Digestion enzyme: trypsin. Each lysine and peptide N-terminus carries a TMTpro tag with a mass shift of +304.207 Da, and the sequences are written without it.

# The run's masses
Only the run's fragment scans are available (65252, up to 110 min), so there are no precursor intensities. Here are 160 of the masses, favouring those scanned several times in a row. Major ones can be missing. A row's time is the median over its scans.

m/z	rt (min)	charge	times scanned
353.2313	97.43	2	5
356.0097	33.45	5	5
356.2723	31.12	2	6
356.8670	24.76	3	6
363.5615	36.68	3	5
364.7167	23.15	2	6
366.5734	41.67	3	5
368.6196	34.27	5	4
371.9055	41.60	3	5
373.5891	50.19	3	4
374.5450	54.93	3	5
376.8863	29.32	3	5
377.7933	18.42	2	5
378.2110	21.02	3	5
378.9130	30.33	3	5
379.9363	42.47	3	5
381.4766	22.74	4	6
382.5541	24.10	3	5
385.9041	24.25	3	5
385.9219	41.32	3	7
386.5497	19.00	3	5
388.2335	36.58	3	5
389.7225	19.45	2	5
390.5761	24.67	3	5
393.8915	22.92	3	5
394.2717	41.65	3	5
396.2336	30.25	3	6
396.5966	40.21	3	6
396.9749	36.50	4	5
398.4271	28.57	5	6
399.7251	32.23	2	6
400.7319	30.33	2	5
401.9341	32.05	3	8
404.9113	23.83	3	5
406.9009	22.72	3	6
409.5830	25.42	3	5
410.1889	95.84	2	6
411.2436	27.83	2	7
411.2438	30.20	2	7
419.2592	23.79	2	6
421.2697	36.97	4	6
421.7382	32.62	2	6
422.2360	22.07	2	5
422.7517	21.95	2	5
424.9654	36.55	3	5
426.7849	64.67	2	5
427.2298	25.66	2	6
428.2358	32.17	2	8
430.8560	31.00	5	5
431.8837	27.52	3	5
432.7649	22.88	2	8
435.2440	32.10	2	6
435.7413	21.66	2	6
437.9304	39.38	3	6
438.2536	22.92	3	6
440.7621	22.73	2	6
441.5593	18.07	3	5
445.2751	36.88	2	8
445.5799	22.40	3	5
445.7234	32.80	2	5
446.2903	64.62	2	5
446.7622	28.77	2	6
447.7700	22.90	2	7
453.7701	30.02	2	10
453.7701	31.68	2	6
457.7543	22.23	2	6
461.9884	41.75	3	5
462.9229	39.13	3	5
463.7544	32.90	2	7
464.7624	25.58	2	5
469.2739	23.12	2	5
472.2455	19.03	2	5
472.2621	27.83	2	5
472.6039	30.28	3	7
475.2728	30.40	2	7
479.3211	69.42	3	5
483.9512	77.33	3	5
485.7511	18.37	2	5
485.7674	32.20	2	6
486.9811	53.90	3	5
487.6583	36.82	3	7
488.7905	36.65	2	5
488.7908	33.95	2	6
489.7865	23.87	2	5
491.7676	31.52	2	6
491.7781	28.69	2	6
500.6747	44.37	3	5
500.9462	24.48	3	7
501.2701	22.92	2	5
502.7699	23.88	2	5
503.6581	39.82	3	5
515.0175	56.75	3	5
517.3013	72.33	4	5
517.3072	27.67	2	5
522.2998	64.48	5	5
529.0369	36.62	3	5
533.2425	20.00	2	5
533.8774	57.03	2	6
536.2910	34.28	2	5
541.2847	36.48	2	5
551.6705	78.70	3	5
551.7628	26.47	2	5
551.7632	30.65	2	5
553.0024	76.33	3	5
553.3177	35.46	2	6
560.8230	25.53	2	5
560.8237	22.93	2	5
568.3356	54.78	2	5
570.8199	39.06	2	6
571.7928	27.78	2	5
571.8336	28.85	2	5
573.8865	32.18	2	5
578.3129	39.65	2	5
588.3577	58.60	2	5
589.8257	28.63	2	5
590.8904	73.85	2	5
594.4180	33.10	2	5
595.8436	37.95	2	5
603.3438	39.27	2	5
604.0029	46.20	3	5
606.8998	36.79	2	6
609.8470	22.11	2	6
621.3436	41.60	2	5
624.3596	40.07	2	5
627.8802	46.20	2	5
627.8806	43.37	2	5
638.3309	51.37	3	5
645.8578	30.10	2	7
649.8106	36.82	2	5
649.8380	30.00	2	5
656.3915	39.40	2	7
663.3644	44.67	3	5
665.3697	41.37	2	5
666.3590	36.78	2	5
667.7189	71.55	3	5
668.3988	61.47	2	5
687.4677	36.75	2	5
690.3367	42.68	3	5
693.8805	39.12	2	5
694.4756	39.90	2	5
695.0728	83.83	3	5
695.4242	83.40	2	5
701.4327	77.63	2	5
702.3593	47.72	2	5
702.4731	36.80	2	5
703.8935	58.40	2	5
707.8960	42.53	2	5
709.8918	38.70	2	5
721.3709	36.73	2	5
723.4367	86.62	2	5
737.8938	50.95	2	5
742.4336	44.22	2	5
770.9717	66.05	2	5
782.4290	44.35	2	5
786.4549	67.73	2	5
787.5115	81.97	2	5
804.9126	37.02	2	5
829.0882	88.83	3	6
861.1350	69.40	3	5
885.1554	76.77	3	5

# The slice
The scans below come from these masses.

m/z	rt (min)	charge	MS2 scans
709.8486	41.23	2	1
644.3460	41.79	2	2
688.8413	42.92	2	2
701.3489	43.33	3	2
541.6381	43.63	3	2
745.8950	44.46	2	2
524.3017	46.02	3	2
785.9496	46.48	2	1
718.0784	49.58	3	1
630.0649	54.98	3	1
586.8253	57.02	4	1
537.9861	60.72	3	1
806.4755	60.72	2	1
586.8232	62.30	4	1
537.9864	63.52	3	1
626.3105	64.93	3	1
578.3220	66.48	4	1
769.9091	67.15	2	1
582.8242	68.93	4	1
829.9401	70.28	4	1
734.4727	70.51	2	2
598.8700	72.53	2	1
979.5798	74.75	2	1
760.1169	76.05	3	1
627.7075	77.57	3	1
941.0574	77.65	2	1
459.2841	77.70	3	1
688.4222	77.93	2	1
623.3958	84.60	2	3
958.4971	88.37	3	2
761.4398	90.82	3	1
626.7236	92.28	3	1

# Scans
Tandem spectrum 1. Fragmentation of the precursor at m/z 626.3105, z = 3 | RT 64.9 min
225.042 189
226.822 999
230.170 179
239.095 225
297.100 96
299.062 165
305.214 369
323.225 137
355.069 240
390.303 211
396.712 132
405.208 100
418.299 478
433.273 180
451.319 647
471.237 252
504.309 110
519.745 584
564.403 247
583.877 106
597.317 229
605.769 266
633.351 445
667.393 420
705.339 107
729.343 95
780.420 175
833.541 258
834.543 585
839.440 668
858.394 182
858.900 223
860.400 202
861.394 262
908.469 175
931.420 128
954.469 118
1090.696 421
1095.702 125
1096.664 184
Call: DRSEMN(deam)GDVVFFR
Confidence: fair
Peak annotations: cleaved tag at 305.21, b4^2+ at 396.71, b6^2+ at 519.75, b8^2+ at 605.77, y5 at 667.39, y12^2+ at 729.34, y7 at 839.44, y8 at 954.47

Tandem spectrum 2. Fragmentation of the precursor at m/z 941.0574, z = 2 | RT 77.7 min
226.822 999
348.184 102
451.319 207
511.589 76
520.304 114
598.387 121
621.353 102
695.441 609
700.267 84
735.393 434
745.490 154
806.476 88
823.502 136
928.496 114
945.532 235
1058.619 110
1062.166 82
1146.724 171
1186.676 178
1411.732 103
Call: NTTNPLLQPFK
Confidence: firm
Peak annotations: y1 at 451.32, b2 at 520.30, y2 at 598.39, b3 at 621.35, y3 at 695.44, b4 at 735.39, y4-NH3 at 806.48, y4 at 823.50, b6-NH3 at 928.50, b6 at 945.53, b7 at 1058.62, y7 at 1146.72, b8 at 1186.68

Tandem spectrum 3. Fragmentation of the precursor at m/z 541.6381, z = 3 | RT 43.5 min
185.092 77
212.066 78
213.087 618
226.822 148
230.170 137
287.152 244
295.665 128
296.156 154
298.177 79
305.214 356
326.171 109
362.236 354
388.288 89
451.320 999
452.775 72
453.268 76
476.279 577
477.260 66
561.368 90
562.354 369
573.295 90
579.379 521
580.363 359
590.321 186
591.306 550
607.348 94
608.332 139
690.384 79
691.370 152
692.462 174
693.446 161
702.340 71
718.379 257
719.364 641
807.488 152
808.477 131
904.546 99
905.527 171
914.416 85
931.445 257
Call: GNN(deam)QPDIQK
Confidence: tentative
Other contenders: GNNQ(deam)PDIQK (speculative); GN(deam)NQPDIQK (speculative)
Peak annotations, taking the likeliest candidate: int(PD-CO) at 185.09, int(PD) at 213.09, cleaved tag at 305.21, int(PDI) at 326.17, b1 at 362.24, y1 at 451.32, y5^2+ at 452.78, b2 at 476.28, y2-H2O at 561.37, y2-NH3 at 562.35, b3-H2O at 573.30, y2 at 579.38, b3 at 591.31, a4 at 691.37, y3 at 692.46, b4-NH3 at 702.34, b4 at 719.36, y4 at 807.49, y5 at 904.55, b6-NH3 at 914.42, b6 at 931.45

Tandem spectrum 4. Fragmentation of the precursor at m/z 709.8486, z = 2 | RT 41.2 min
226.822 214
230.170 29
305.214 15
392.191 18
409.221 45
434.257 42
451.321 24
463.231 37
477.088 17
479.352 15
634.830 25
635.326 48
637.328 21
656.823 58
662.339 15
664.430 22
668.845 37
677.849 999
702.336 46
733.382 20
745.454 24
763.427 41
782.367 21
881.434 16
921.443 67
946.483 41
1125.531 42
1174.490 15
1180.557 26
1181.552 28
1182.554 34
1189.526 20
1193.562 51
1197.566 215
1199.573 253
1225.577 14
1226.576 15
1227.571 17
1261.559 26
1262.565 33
Call: EGSGM(ox)VEFSR
Confidence: good
Peak annotations: cleaved tag at 305.21, y3-NH3 at 392.19, y3 at 409.22, b1 at 434.26, b4 at 635.33, y5 at 637.33, p-CH4SO^2+ at 677.85, b5 at 782.37, b6 at 881.43, y9-CH4SO at 921.44, b7-CH4SO at 946.48, b9-H2O at 1226.58, b9-H2O isotope at 1227.57

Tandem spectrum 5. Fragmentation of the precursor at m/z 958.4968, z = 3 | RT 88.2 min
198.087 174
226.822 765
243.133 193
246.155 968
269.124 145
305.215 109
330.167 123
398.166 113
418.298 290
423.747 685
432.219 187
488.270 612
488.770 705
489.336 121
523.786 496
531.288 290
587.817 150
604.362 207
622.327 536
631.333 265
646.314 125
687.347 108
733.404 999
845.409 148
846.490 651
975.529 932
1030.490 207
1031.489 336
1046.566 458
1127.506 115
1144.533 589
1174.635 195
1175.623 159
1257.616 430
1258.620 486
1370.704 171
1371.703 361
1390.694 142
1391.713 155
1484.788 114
Call: IADELEAQSEIILNANAQDVADAR
Confidence: firm
Peak annotations: int(EL) at 243.13, y2 at 246.16, cleaved tag at 305.22, int(SEI) at 330.17, b1 at 418.30, y4 at 432.22, b2 at 489.34, y5 at 531.29, b3 at 604.36, y6 at 646.31, b4 at 733.40, y8 at 845.41, b5 at 846.49, b6 at 975.53, y10 at 1030.49, b7 at 1046.57, y11-NH3 at 1127.51, y11 at 1144.53, b8 at 1174.64, y12 at 1257.62, y12 isotope at 1258.62, y13 at 1370.70, b10 at 1390.69

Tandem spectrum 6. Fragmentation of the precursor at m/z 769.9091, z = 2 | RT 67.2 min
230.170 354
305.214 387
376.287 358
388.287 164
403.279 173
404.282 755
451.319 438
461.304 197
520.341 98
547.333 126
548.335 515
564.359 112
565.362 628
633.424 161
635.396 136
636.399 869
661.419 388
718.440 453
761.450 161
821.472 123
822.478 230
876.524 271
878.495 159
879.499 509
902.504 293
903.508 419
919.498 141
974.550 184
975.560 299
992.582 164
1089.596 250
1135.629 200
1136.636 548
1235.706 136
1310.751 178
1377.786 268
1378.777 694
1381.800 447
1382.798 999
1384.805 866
Call: AEDEAINVFAR
Confidence: tentative
Peak annotations: cleaved tag at 305.21, y8 at 919.50
Apparently also in the isolation window: VGSLGWANK [z=2] - y1 at 451.32, b2 at 461.30, b3 at 548.34, y2 at 565.36, y3 at 636.40, b4 at 661.42, b5 at 718.44, y4 at 822.48, y5 at 879.50, b7 at 975.56, y6 at 992.58, b8 at 1089.60, y8 at 1136.64

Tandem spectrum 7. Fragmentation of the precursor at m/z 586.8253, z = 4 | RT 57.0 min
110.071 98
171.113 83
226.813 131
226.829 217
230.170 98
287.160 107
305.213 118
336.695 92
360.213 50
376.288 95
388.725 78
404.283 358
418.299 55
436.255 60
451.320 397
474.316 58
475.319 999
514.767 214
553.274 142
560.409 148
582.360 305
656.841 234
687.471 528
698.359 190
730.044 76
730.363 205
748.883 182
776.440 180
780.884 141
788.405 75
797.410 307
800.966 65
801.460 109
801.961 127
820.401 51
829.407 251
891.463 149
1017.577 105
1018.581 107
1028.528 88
Call: VALVPTM(ox)GNLHDGHMK
Confidence: firm
Peak annotations: imm(H) at 110.07, cleaved tag at 305.21, y3^2+ at 360.21, a1 at 376.29, y4^2+ at 388.73, b1 at 404.28, y1 at 451.32, b2 at 475.32, y6^2+ at 514.77, y12^3+ at 553.27, a3 at 560.41, y2 at 582.36, y9^2+ at 656.84, b4 at 687.47, y10-CH4SO^2+ at 698.36, y10^2+ at 730.36, y11-CH4SO^2+ at 748.88, y4 at 776.44, y11^2+ at 780.88, y12-CH4SO^2+ at 797.41, y12-H2O^2+ at 820.40, y12^2+ at 829.41, y5 at 891.46, y6 at 1028.53

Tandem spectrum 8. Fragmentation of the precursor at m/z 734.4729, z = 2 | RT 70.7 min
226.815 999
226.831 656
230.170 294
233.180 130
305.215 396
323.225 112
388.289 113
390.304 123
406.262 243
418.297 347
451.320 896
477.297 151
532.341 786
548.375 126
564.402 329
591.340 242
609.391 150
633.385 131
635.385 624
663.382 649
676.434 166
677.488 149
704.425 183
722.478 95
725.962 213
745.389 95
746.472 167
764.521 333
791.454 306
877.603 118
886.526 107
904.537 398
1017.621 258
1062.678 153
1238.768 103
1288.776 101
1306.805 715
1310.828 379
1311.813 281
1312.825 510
Call: TANLSLLK
Confidence: firm
Peak annotations: cleaved tag at 305.22, b1 at 406.26, y1 at 451.32, b2 at 477.30, y2 at 564.40, b3 at 591.34, y3 at 677.49, b4 at 704.43, p-NH3^2+ at 725.96, y4 at 764.52, b5 at 791.45, y5 at 877.60, b6-H2O at 886.53, b6 at 904.54, b7 at 1017.62, y7 at 1062.68

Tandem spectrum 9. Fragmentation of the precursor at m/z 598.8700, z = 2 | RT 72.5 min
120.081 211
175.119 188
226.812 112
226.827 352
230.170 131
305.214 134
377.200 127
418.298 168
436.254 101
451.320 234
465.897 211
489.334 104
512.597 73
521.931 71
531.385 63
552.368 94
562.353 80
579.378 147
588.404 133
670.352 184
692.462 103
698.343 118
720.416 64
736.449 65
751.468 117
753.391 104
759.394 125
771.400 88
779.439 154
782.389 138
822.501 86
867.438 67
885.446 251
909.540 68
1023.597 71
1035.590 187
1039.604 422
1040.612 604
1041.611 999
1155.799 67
Call: LLGYASLR
Confidence: good
Peak annotations: y1 at 175.12, cleaved tag at 305.21, b1 at 418.30, b2 at 531.39, b3 at 588.40, b4 at 751.47, y7 at 779.44, b5 at 822.50, b6 at 909.54

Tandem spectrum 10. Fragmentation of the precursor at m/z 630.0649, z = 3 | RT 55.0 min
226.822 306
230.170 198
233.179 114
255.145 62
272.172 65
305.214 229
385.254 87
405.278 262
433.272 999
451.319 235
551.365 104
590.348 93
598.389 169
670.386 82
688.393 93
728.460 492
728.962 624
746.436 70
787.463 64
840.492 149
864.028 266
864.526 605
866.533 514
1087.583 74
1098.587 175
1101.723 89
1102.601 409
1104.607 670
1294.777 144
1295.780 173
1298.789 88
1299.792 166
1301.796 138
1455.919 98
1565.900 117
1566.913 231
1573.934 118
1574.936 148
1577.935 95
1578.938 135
Call: QPASVAFKK
Confidence: good
Peak annotations: cleaved tag at 305.21, a1 at 405.28, b1 at 433.27, y1 at 451.32, y4^2+ at 551.37, b4-H2O at 670.39, b4 at 688.39, y8^2+ at 728.46, y8^2+ isotope at 728.96, b5 at 787.46, b6-H2O at 840.49, y4 at 1101.72, y8 at 1455.92

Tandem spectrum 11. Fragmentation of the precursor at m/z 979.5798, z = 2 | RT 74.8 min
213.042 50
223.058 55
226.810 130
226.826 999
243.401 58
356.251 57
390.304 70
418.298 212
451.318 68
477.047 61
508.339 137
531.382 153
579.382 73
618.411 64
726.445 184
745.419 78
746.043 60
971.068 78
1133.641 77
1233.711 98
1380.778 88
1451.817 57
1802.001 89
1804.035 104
Call: ILSNQSSVVFAGK
Confidence: firm
Peak annotations: a1 at 390.30, b1 at 418.30, y1 at 451.32, y2 at 508.34, b2 at 531.38, y3 at 579.38, b3 at 618.41, y4 at 726.45, p-NH3^2+ at 971.07, b8 at 1133.64

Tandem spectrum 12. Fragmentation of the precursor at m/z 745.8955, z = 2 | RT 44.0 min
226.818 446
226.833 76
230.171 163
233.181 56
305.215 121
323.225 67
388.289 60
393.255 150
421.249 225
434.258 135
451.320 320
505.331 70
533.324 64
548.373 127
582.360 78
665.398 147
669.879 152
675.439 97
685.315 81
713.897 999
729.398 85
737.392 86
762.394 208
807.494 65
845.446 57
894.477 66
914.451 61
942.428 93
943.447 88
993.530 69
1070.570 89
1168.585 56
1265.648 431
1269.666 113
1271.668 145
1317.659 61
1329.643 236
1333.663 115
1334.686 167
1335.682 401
Call: EVNDM(ox)MK
Confidence: good
Peak annotations: cleaved tag at 305.22, b1 at 434.26, y1 at 451.32, a2 at 505.33, b2 at 533.32, y2 at 582.36, y3-CH4SO at 665.40, p-CH4SO^2+ at 713.90, y3 at 729.40, b4 at 762.39, y6-CH4SO at 993.53

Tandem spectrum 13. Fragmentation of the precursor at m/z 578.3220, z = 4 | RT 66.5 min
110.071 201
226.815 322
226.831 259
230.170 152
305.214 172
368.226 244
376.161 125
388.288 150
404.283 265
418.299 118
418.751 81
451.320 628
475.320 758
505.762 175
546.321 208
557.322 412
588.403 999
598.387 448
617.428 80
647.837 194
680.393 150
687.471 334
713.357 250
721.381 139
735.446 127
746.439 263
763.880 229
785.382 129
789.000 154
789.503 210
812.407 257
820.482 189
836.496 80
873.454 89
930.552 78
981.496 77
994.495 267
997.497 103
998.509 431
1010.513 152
Relative to scan 7, this peptide measures about 34.01 Da lighter. Recurring here: scan 7's b1, b2, b4 and y1. Shifted by that mass, divided by the ion's charge: scan 7's y10^2+ to 713.36, y11^2+ to 763.88, y12^2+ to 812.41.
Call: VALVPTMGNLHD(-h2o)GHMK
Confidence: good
Peak annotations: imm(H) at 110.07, cleaved tag at 305.21, b1 at 404.28, y1 at 451.32, b2 at 475.32, y6^2+ at 505.76, b3 at 588.40, y9^2+ at 647.84, b4 at 687.47, y10^2+ at 713.36, y11^2+ at 763.88, y12^2+ at 812.41, y5 at 873.45, y6 at 1010.51

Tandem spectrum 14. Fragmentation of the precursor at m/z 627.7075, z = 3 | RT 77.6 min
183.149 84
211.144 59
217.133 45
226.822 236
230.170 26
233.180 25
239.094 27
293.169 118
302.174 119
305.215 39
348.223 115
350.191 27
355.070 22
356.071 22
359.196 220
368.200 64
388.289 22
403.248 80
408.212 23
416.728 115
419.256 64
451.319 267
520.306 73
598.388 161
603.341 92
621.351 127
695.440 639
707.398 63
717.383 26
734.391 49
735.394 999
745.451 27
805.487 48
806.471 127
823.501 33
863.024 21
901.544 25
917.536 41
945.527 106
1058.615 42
Same neutral mass as scan 2, at another charge and at about the same time. Recurring here: that scan's b3, b4, b6, b7, y1, y2, y3 and y4.
Call: NTTNPLLQPFK
Confidence: firm
Peak annotations: int(PL-CO) at 183.15, int(PL) at 211.14, cleaved tag at 305.22, y3^2+ at 348.22, b1 at 419.26, y1 at 451.32, b2 at 520.31, y2 at 598.39, b3-H2O at 603.34, b3 at 621.35, y3 at 695.44, a4 at 707.40, b4-H2O at 717.38, b4 at 735.39, y4-H2O at 805.49, y4-NH3 at 806.47, y4 at 823.50, a6 at 917.54, b6 at 945.53, b7 at 1058.62

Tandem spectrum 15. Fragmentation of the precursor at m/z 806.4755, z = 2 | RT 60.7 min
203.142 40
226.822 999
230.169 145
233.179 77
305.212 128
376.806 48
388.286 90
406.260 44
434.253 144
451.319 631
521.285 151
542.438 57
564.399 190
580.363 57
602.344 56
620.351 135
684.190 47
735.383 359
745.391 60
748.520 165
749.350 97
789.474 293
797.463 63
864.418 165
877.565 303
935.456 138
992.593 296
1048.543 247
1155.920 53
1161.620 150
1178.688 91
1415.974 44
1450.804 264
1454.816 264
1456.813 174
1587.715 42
Call: ESVN(deam)EALIK
Confidence: firm
Peak annotations: cleaved tag at 305.21, a1 at 406.26, b1 at 434.25, y1 at 451.32, b2 at 521.29, y2 at 564.40, b3-H2O at 602.34, b3 at 620.35, b4 at 735.38, y4 at 748.52, p-H2O^2+ at 797.46, b5 at 864.42, y5 at 877.57, b6 at 935.46, y6 at 992.59, b7 at 1048.54, b8 at 1161.62, y8 at 1178.69

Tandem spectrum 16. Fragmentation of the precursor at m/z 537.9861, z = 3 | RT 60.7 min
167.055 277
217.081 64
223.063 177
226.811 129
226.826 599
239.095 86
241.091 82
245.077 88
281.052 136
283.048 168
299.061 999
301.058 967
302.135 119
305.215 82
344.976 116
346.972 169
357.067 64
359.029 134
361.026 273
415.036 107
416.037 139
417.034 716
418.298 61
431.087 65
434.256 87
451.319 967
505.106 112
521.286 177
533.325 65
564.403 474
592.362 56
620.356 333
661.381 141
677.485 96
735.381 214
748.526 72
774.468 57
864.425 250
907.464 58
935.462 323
Same neutral mass as scan 15, at another charge and at about the same time. Shared peaks include scan 15's b2, b3, b4, b5, b6, y1, y2 and y4.
Call: ESVN(deam)EALIK
Confidence: firm
Peak annotations: int(SVN(deam)) at 302.14, cleaved tag at 305.22, b1 at 434.26, y1 at 451.32, b2 at 521.29, y2 at 564.40, a3 at 592.36, b3 at 620.36, y3 at 677.49, b4 at 735.38, y4 at 748.53, b5 at 864.43, a6 at 907.46, b6 at 935.46

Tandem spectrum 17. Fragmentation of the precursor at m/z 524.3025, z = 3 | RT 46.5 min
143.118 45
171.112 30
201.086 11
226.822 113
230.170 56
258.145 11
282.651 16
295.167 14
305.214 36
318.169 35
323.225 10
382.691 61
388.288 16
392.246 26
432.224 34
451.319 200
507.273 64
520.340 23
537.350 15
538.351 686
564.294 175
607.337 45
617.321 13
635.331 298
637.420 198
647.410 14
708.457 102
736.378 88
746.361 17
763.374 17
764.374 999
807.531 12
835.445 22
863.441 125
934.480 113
Call: SDGAEVAVSK
Confidence: firm
Peak annotations: int(VA-CO) at 143.12, int(VA) at 171.11, int(AE) at 201.09, int(AVS) at 258.15, cleaved tag at 305.21, b1 at 392.25, y1 at 451.32, b2 at 507.27, y2-H2O at 520.34, y2 at 538.35, b3 at 564.29, a4 at 607.34, b4-H2O at 617.32, b4 at 635.33, y3 at 637.42, y4 at 708.46, a5 at 736.38, b5-H2O at 746.36, b5 at 764.37, y5 at 807.53, a6 at 835.45, b6 at 863.44, b7 at 934.48

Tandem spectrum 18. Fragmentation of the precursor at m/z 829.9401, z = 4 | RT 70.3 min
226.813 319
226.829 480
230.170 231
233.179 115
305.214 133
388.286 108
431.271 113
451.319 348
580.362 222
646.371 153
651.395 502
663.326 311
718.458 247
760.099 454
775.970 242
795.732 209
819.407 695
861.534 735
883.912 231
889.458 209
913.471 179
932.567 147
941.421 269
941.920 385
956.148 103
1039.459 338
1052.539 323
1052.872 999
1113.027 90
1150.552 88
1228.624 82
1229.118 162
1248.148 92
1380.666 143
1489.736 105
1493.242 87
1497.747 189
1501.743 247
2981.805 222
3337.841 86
Call: NEDGGFDLLDRDDDKAAPIAEK
Confidence: good
Peak annotations: cleaved tag at 305.21, y5^2+ at 431.27, y1 at 451.32, y2 at 580.36, y12^3+ at 646.37, y3 at 651.40, b3 at 663.33, y8^2+ at 718.46, y15^3+ at 760.10, y9^2+ at 775.97, b16^3+ at 795.73, b17^3+ at 819.41, y5 at 861.53, b13^2+ at 883.91, b19^3+ at 889.46, y6 at 932.57, b14^2+ at 941.42, b14^2+ isotope at 941.92, b21^3+ at 956.15, b7 at 1039.46, b17^2+ at 1228.62, b17^2+ isotope at 1229.12, b10 at 1380.67

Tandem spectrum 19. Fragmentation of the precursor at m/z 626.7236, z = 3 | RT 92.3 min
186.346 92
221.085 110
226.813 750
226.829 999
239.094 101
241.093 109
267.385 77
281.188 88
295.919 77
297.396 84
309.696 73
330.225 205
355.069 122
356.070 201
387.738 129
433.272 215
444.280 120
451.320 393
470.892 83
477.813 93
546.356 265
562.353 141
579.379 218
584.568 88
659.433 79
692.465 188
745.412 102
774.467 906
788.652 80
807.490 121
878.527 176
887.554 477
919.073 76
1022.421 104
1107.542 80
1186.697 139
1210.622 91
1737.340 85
Call: QILDLLADIQK
Confidence: firm
Peak annotations: b1 at 433.27, y1 at 451.32, b2 at 546.36, y2-NH3 at 562.35, y2 at 579.38, y3 at 692.47, b4 at 774.47, y4 at 807.49, y5 at 878.53, b5 at 887.55, b8 at 1186.70

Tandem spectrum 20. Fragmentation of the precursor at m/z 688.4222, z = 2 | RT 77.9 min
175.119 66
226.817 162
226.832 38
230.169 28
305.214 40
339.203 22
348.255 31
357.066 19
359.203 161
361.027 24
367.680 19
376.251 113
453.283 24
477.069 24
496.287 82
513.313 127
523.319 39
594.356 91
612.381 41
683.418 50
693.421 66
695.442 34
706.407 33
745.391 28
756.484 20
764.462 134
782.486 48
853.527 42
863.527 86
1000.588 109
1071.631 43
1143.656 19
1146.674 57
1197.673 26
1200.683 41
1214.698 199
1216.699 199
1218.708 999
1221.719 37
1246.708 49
Call: AFAVAVPGLAR
Confidence: firm
Peak annotations: y1 at 175.12, cleaved tag at 305.21, int(PGLA) at 339.20, a1 at 348.26, b1 at 376.25, y5-NH3 at 496.29, y5 at 513.31, b2 at 523.32, b3 at 594.36, y6 at 612.38, y7 at 683.42, b4 at 693.42, b5 at 764.46, y8 at 782.49, y9 at 853.53, b6 at 863.53, y10 at 1000.59

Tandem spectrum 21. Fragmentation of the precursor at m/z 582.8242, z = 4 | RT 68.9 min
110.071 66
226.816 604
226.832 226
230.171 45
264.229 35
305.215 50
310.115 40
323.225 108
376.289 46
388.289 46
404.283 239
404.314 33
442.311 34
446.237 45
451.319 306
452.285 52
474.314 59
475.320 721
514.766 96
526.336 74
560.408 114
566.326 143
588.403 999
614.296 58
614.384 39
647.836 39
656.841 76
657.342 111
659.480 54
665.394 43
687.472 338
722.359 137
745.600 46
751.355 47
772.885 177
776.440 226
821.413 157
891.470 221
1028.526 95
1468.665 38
Relative to scan 7, this peptide measures about 16.00 Da lighter. The peaks in common include scan 7's b2, b4, y1, y4, y5, y6, y6^2+ and y9^2+. Shifted by that mass, divided by the ion's charge: that scan's y10^2+ to 722.36, y11^2+ to 772.89, y12^2+ to 821.41.
Call: VALVPTMGNLHDGHMK
Confidence: firm
Peak annotations: imm(H) at 110.07, cleaved tag at 305.22, int(HDG) at 310.12, a1 at 376.29, b1 at 404.28, y5^2+ at 446.24, y1 at 451.32, b2 at 475.32, y6^2+ at 514.77, a3 at 560.41, b3 at 588.40, int(PTMGNL) at 614.30, y9-H2O^2+ at 647.84, y9^2+ at 656.84, y9^2+ isotope at 657.34, a4 at 659.48, b4 at 687.47, y10^2+ at 722.36, y11^2+ at 772.89, y4 at 776.44, y12^2+ at 821.41, y5 at 891.47, y6 at 1028.53

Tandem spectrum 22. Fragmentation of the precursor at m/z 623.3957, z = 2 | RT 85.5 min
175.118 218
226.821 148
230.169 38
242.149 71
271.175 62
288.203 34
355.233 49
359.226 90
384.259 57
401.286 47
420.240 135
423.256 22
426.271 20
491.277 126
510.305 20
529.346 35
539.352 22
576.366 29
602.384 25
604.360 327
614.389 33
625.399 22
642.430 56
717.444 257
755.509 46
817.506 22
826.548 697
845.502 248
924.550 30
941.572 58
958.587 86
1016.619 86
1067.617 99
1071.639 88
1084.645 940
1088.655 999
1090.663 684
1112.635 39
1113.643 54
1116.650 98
Call: DAILQLLR
Confidence: firm
Peak annotations: y1 at 175.12, int(LQ) at 242.15, y2-NH3 at 271.18, y2 at 288.20, int(ILQ) at 355.23, y3-NH3 at 384.26, y3 at 401.29, b1 at 420.24, int(AILQ) at 426.27, b2 at 491.28, y4 at 529.35, a3 at 576.37, b3 at 604.36, p-H2O^2+ at 614.39, y5-NH3 at 625.40, y5 at 642.43, b4 at 717.44, y6 at 755.51, a5 at 817.51, y7 at 826.55, b5 at 845.50, b6 at 958.59

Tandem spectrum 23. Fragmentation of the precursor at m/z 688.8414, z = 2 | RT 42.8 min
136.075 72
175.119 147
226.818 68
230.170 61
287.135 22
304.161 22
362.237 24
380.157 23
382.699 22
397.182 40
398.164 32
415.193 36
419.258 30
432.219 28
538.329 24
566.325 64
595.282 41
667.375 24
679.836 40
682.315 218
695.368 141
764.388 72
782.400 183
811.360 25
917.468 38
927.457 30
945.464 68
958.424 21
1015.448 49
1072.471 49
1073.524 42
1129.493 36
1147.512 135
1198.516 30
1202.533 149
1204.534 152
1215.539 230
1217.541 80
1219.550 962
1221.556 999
Call: GGFESYQER
Confidence: firm
Peak annotations: imm(Y) at 136.08, y1 at 175.12, y2-NH3 at 287.14, y2 at 304.16, b1 at 362.24, y3-NH3 at 415.19, b2 at 419.26, y3 at 432.22, a3 at 538.33, b3 at 566.33, y4 at 595.28, a4 at 667.38, p-H2O^2+ at 679.84, y5 at 682.32, b4 at 695.37, b5-H2O at 764.39, b5 at 782.40, y6 at 811.36, a6 at 917.47, b6-H2O at 927.46, b6 at 945.46, y7 at 958.42, y8 at 1015.45, b7 at 1073.52

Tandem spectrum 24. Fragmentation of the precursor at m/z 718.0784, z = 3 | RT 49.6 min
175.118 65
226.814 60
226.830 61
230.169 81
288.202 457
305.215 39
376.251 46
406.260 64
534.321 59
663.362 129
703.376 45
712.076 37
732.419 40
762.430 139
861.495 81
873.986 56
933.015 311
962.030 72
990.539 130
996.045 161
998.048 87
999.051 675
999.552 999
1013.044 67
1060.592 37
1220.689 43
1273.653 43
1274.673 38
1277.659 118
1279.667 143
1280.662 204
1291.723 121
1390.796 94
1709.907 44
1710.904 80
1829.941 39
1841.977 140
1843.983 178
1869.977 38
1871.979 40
Call: TQEVVAQEQKDLR
Confidence: firm
Peak annotations: y1 at 175.12, y2 at 288.20, cleaved tag at 305.22, b1 at 406.26, b2 at 534.32, b3 at 663.36, p-H2O^3+ at 712.08, b4 at 762.43, b5 at 861.50, y12^2+ at 873.99, b11^2+ at 933.02, b7 at 1060.59, y7 at 1220.69, y8 at 1291.72, y9 at 1390.80

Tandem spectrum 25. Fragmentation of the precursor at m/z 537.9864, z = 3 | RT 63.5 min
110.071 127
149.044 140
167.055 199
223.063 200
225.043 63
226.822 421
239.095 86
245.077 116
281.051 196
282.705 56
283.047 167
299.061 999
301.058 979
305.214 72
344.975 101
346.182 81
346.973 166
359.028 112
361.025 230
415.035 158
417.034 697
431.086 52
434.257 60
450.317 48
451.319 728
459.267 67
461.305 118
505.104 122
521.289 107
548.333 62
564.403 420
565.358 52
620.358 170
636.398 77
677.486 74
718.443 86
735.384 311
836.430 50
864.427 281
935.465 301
The same precursor as scan 16, but 3 min later. The peaks in common include that scan's b2, b3, b4, b5, b6, y1, y2 and y3.
Call: ESVN(deam)EALIK
Confidence: firm
Peak annotations: y2^2+ at 282.71, cleaved tag at 305.21, b1 at 434.26, y1 at 451.32, b2 at 521.29, y2 at 564.40, b3 at 620.36, y3 at 677.49, b4 at 735.38, a5 at 836.43, b5 at 864.43, b6 at 935.47

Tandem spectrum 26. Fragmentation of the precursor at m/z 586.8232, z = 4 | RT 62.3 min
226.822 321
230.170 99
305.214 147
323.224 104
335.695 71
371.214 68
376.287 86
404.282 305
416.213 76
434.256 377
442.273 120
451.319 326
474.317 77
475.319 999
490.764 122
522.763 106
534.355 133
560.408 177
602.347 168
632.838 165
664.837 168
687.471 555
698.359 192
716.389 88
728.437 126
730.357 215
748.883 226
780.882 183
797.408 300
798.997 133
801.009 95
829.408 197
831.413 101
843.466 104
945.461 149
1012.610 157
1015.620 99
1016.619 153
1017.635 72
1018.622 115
Same precursor as scan 7, but 5 min later. A modification may sit on another residue here, which would move the fragments between the two sites. Shared peaks include scan 7's b1, b2, b4, y1, y10^2+, y11^2+ and y12^2+.
Call: VALVPTMGNLHDGHM(ox)K
Confidence: firm
Peak annotations: cleaved tag at 305.21, a1 at 376.29, b1 at 404.28, y1 at 451.32, b2 at 475.32, y6-CH4SO^2+ at 490.76, y6^2+ at 522.76, y2-CH4SO at 534.36, a3 at 560.41, y9-CH4SO^2+ at 632.84, y9^2+ at 664.84, b4 at 687.47, y10-CH4SO^2+ at 698.36, y4-CH4SO at 728.44, y10^2+ at 730.36, y11-CH4SO^2+ at 748.88, y11^2+ at 780.88, y12-CH4SO^2+ at 797.41, y12^2+ at 829.41, y5-CH4SO at 843.47, b7 at 1016.62

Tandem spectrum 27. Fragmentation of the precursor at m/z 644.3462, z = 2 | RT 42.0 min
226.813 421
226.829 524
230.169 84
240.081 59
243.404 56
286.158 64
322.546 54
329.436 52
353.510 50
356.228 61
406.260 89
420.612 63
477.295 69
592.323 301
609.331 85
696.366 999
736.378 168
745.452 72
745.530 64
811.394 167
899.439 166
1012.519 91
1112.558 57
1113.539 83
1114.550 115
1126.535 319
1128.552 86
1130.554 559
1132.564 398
Call: TAN(deam)SGYLTR
Confidence: firm
Peak annotations: b1 at 406.26, b2 at 477.30, b3 at 592.32, y5 at 609.33, y6 at 696.37, b5 at 736.38, y7 at 811.39, b6 at 899.44, b7 at 1012.52

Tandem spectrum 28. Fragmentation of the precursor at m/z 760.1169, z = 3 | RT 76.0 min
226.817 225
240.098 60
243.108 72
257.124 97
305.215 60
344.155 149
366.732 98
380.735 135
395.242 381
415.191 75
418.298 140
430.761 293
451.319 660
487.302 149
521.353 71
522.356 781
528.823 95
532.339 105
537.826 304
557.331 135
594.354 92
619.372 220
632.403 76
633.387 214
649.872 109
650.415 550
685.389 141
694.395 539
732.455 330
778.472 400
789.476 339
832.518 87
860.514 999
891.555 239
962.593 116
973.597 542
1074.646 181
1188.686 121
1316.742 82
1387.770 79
Call: INSLGALTGGQALQQAK
Confidence: firm
Peak annotations: int(GGQ) at 243.11, int(QQ) at 257.12, cleaved tag at 305.22, int(TGGQ) at 344.16, b1 at 418.30, y1 at 451.32, y2 at 522.36, b2 at 532.34, b3 at 619.37, y3-H2O at 632.40, y3-NH3 at 633.39, y3 at 650.42, b4 at 732.46, y4 at 778.47, b5 at 789.48, a6 at 832.52, b6 at 860.51, y5 at 891.56, y6 at 962.59, b7 at 973.60, b8 at 1074.65, b10 at 1188.69, b11 at 1316.74, b12 at 1387.77

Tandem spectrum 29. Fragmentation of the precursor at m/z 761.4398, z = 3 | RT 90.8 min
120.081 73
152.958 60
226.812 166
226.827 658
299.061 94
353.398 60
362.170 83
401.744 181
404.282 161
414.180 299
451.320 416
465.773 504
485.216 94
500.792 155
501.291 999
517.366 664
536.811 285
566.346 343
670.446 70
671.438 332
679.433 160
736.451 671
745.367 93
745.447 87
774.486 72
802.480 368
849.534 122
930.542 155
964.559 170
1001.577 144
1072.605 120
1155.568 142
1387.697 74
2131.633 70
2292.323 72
Call: VLPGMQAAFVDIGLDK
Confidence: firm
Peak annotations: imm(F) at 120.08, int(FVD) at 362.17, b1 at 404.28, int(PGMQ) at 414.18, y1 at 451.32, int(PGMQA) at 485.22, b2 at 517.37, y2 at 566.35, b4 at 671.44, y3 at 679.43, y4 at 736.45, a5 at 774.49, b5 at 802.48, y5 at 849.53, b6 at 930.54, y6 at 964.56, b7 at 1001.58, b8 at 1072.61

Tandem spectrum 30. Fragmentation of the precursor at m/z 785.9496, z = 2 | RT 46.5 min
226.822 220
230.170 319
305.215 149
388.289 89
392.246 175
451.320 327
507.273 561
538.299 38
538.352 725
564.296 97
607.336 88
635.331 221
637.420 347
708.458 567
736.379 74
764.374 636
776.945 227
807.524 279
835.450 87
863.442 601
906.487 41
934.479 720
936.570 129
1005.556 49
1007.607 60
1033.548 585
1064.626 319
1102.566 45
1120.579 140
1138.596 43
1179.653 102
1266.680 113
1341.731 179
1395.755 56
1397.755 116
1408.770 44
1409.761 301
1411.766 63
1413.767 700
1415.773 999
Same neutral mass as scan 17, at another charge and at about the same time. Recurring here: that scan's b5, b6, b7, y1, y2, y3, y4 and y5.
Call: SDGAEVAVSK
Confidence: firm
Peak annotations: cleaved tag at 305.22, b1 at 392.25, y1 at 451.32, b2 at 507.27, y2 at 538.35, b3 at 564.30, a4 at 607.34, b4 at 635.33, y3 at 637.42, y4 at 708.46, a5 at 736.38, b5 at 764.37, p-H2O^2+ at 776.95, y5 at 807.52, a6 at 835.45, b6 at 863.44, a7 at 906.49, b7 at 934.48, y6 at 936.57, a8 at 1005.56, y7 at 1007.61, b8 at 1033.55, y8 at 1064.63, b9-H2O at 1102.57, b9 at 1120.58, y9 at 1179.65

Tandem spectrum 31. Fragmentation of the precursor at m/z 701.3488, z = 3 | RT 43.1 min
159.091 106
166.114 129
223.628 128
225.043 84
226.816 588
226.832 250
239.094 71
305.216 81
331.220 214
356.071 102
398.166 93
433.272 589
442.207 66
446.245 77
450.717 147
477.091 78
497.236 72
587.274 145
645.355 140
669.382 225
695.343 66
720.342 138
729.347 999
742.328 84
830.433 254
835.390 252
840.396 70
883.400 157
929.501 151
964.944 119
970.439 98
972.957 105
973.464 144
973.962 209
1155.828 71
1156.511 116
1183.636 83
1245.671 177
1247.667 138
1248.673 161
Call: QPN(deam)GQVWSPQNDDRR
Confidence: firm
Peak annotations: imm(W) at 159.09, y2^2+ at 166.11, y3^2+ at 223.63, cleaved tag at 305.22, y2 at 331.22, int(PN(deam)GQ) at 398.17, b1 at 433.27, y7-NH3^2+ at 442.21, y3 at 446.25, y7^2+ at 450.72, int(PN(deam)GQV) at 497.24, y9^2+ at 587.27, b3 at 645.36, p-H2O^3+ at 695.34, y12-H2O^2+ at 720.34, y12^2+ at 729.35, b5 at 830.43, y14^2+ at 835.39, y7-NH3 at 883.40, b6 at 929.50, y8-NH3 at 970.44, y9-NH3 at 1156.51

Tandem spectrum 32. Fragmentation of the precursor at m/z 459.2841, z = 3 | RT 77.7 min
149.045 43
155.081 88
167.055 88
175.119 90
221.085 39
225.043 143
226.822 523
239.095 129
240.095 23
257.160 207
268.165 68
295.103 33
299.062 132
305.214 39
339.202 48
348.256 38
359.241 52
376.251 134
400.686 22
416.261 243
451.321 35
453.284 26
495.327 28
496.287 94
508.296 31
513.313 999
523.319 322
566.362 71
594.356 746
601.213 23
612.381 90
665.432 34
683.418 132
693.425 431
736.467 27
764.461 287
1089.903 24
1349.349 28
Same neutral mass as scan 20, in a different charge state and at about the same time. The peaks in common include scan 20's b2, b3, b4, b5, y1, y5, y6 and y7.
Call: AFAVAVPGLAR
Confidence: firm
Peak annotations: int(PG) at 155.08, y1 at 175.12, y5^2+ at 257.16, int(AVP) at 268.17, cleaved tag at 305.21, int(PGLA) at 339.20, a1 at 348.26, y3 at 359.24, b1 at 376.25, y4 at 416.26, p-H2O^3+ at 453.28, a2 at 495.33, y5-NH3 at 496.29, y5 at 513.31, b2 at 523.32, a3 at 566.36, b3 at 594.36, y6 at 612.38, a4 at 665.43, y7 at 683.42, b4 at 693.43, a5 at 736.47, b5 at 764.46

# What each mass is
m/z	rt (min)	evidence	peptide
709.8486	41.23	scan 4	EGSGM(ox)VEFSR
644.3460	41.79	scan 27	TAN(deam)SGYLTR
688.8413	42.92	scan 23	GGFESYQER
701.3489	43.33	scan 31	QPN(deam)GQVWSPQNDDRR
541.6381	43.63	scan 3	GNN(deam)QPDIQK (site uncertain)
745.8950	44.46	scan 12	EVNDM(ox)MK
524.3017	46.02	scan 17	SDGAEVAVSK
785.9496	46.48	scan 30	SDGAEVAVSK
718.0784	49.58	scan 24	TQEVVAQEQKDLR
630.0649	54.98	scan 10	QPASVAFKK
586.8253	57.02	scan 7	VALVPTM(ox)GNLHDGHMK
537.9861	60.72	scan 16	ESVN(deam)EALIK
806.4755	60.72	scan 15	ESVN(deam)EALIK
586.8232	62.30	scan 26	VALVPTMGNLHDGHM(ox)K
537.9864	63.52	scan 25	ESVN(deam)EALIK
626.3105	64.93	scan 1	DRSEMN(deam)GDVVFFR (uncertain)
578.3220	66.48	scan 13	VALVPTMGNLHD(-h2o)GHMK
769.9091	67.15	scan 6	AEDEAINVFAR (uncertain)
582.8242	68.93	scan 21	VALVPTMGNLHDGHMK
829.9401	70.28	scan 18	NEDGGFDLLDRDDDKAAPIAEK
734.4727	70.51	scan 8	TANLSLLK
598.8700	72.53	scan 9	LLGYASLR
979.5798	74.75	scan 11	ILSNQSSVVFAGK
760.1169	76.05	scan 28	INSLGALTGGQALQQAK
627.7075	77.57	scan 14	NTTNPLLQPFK
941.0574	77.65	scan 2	NTTNPLLQPFK
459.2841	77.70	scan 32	AFAVAVPGLAR
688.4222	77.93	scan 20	AFAVAVPGLAR
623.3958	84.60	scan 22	DAILQLLR
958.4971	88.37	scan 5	IADELEAQSEIILNANAQDVADAR
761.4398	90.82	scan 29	VLPGMQAAFVDIGLDK
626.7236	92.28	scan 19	QILDLLADIQK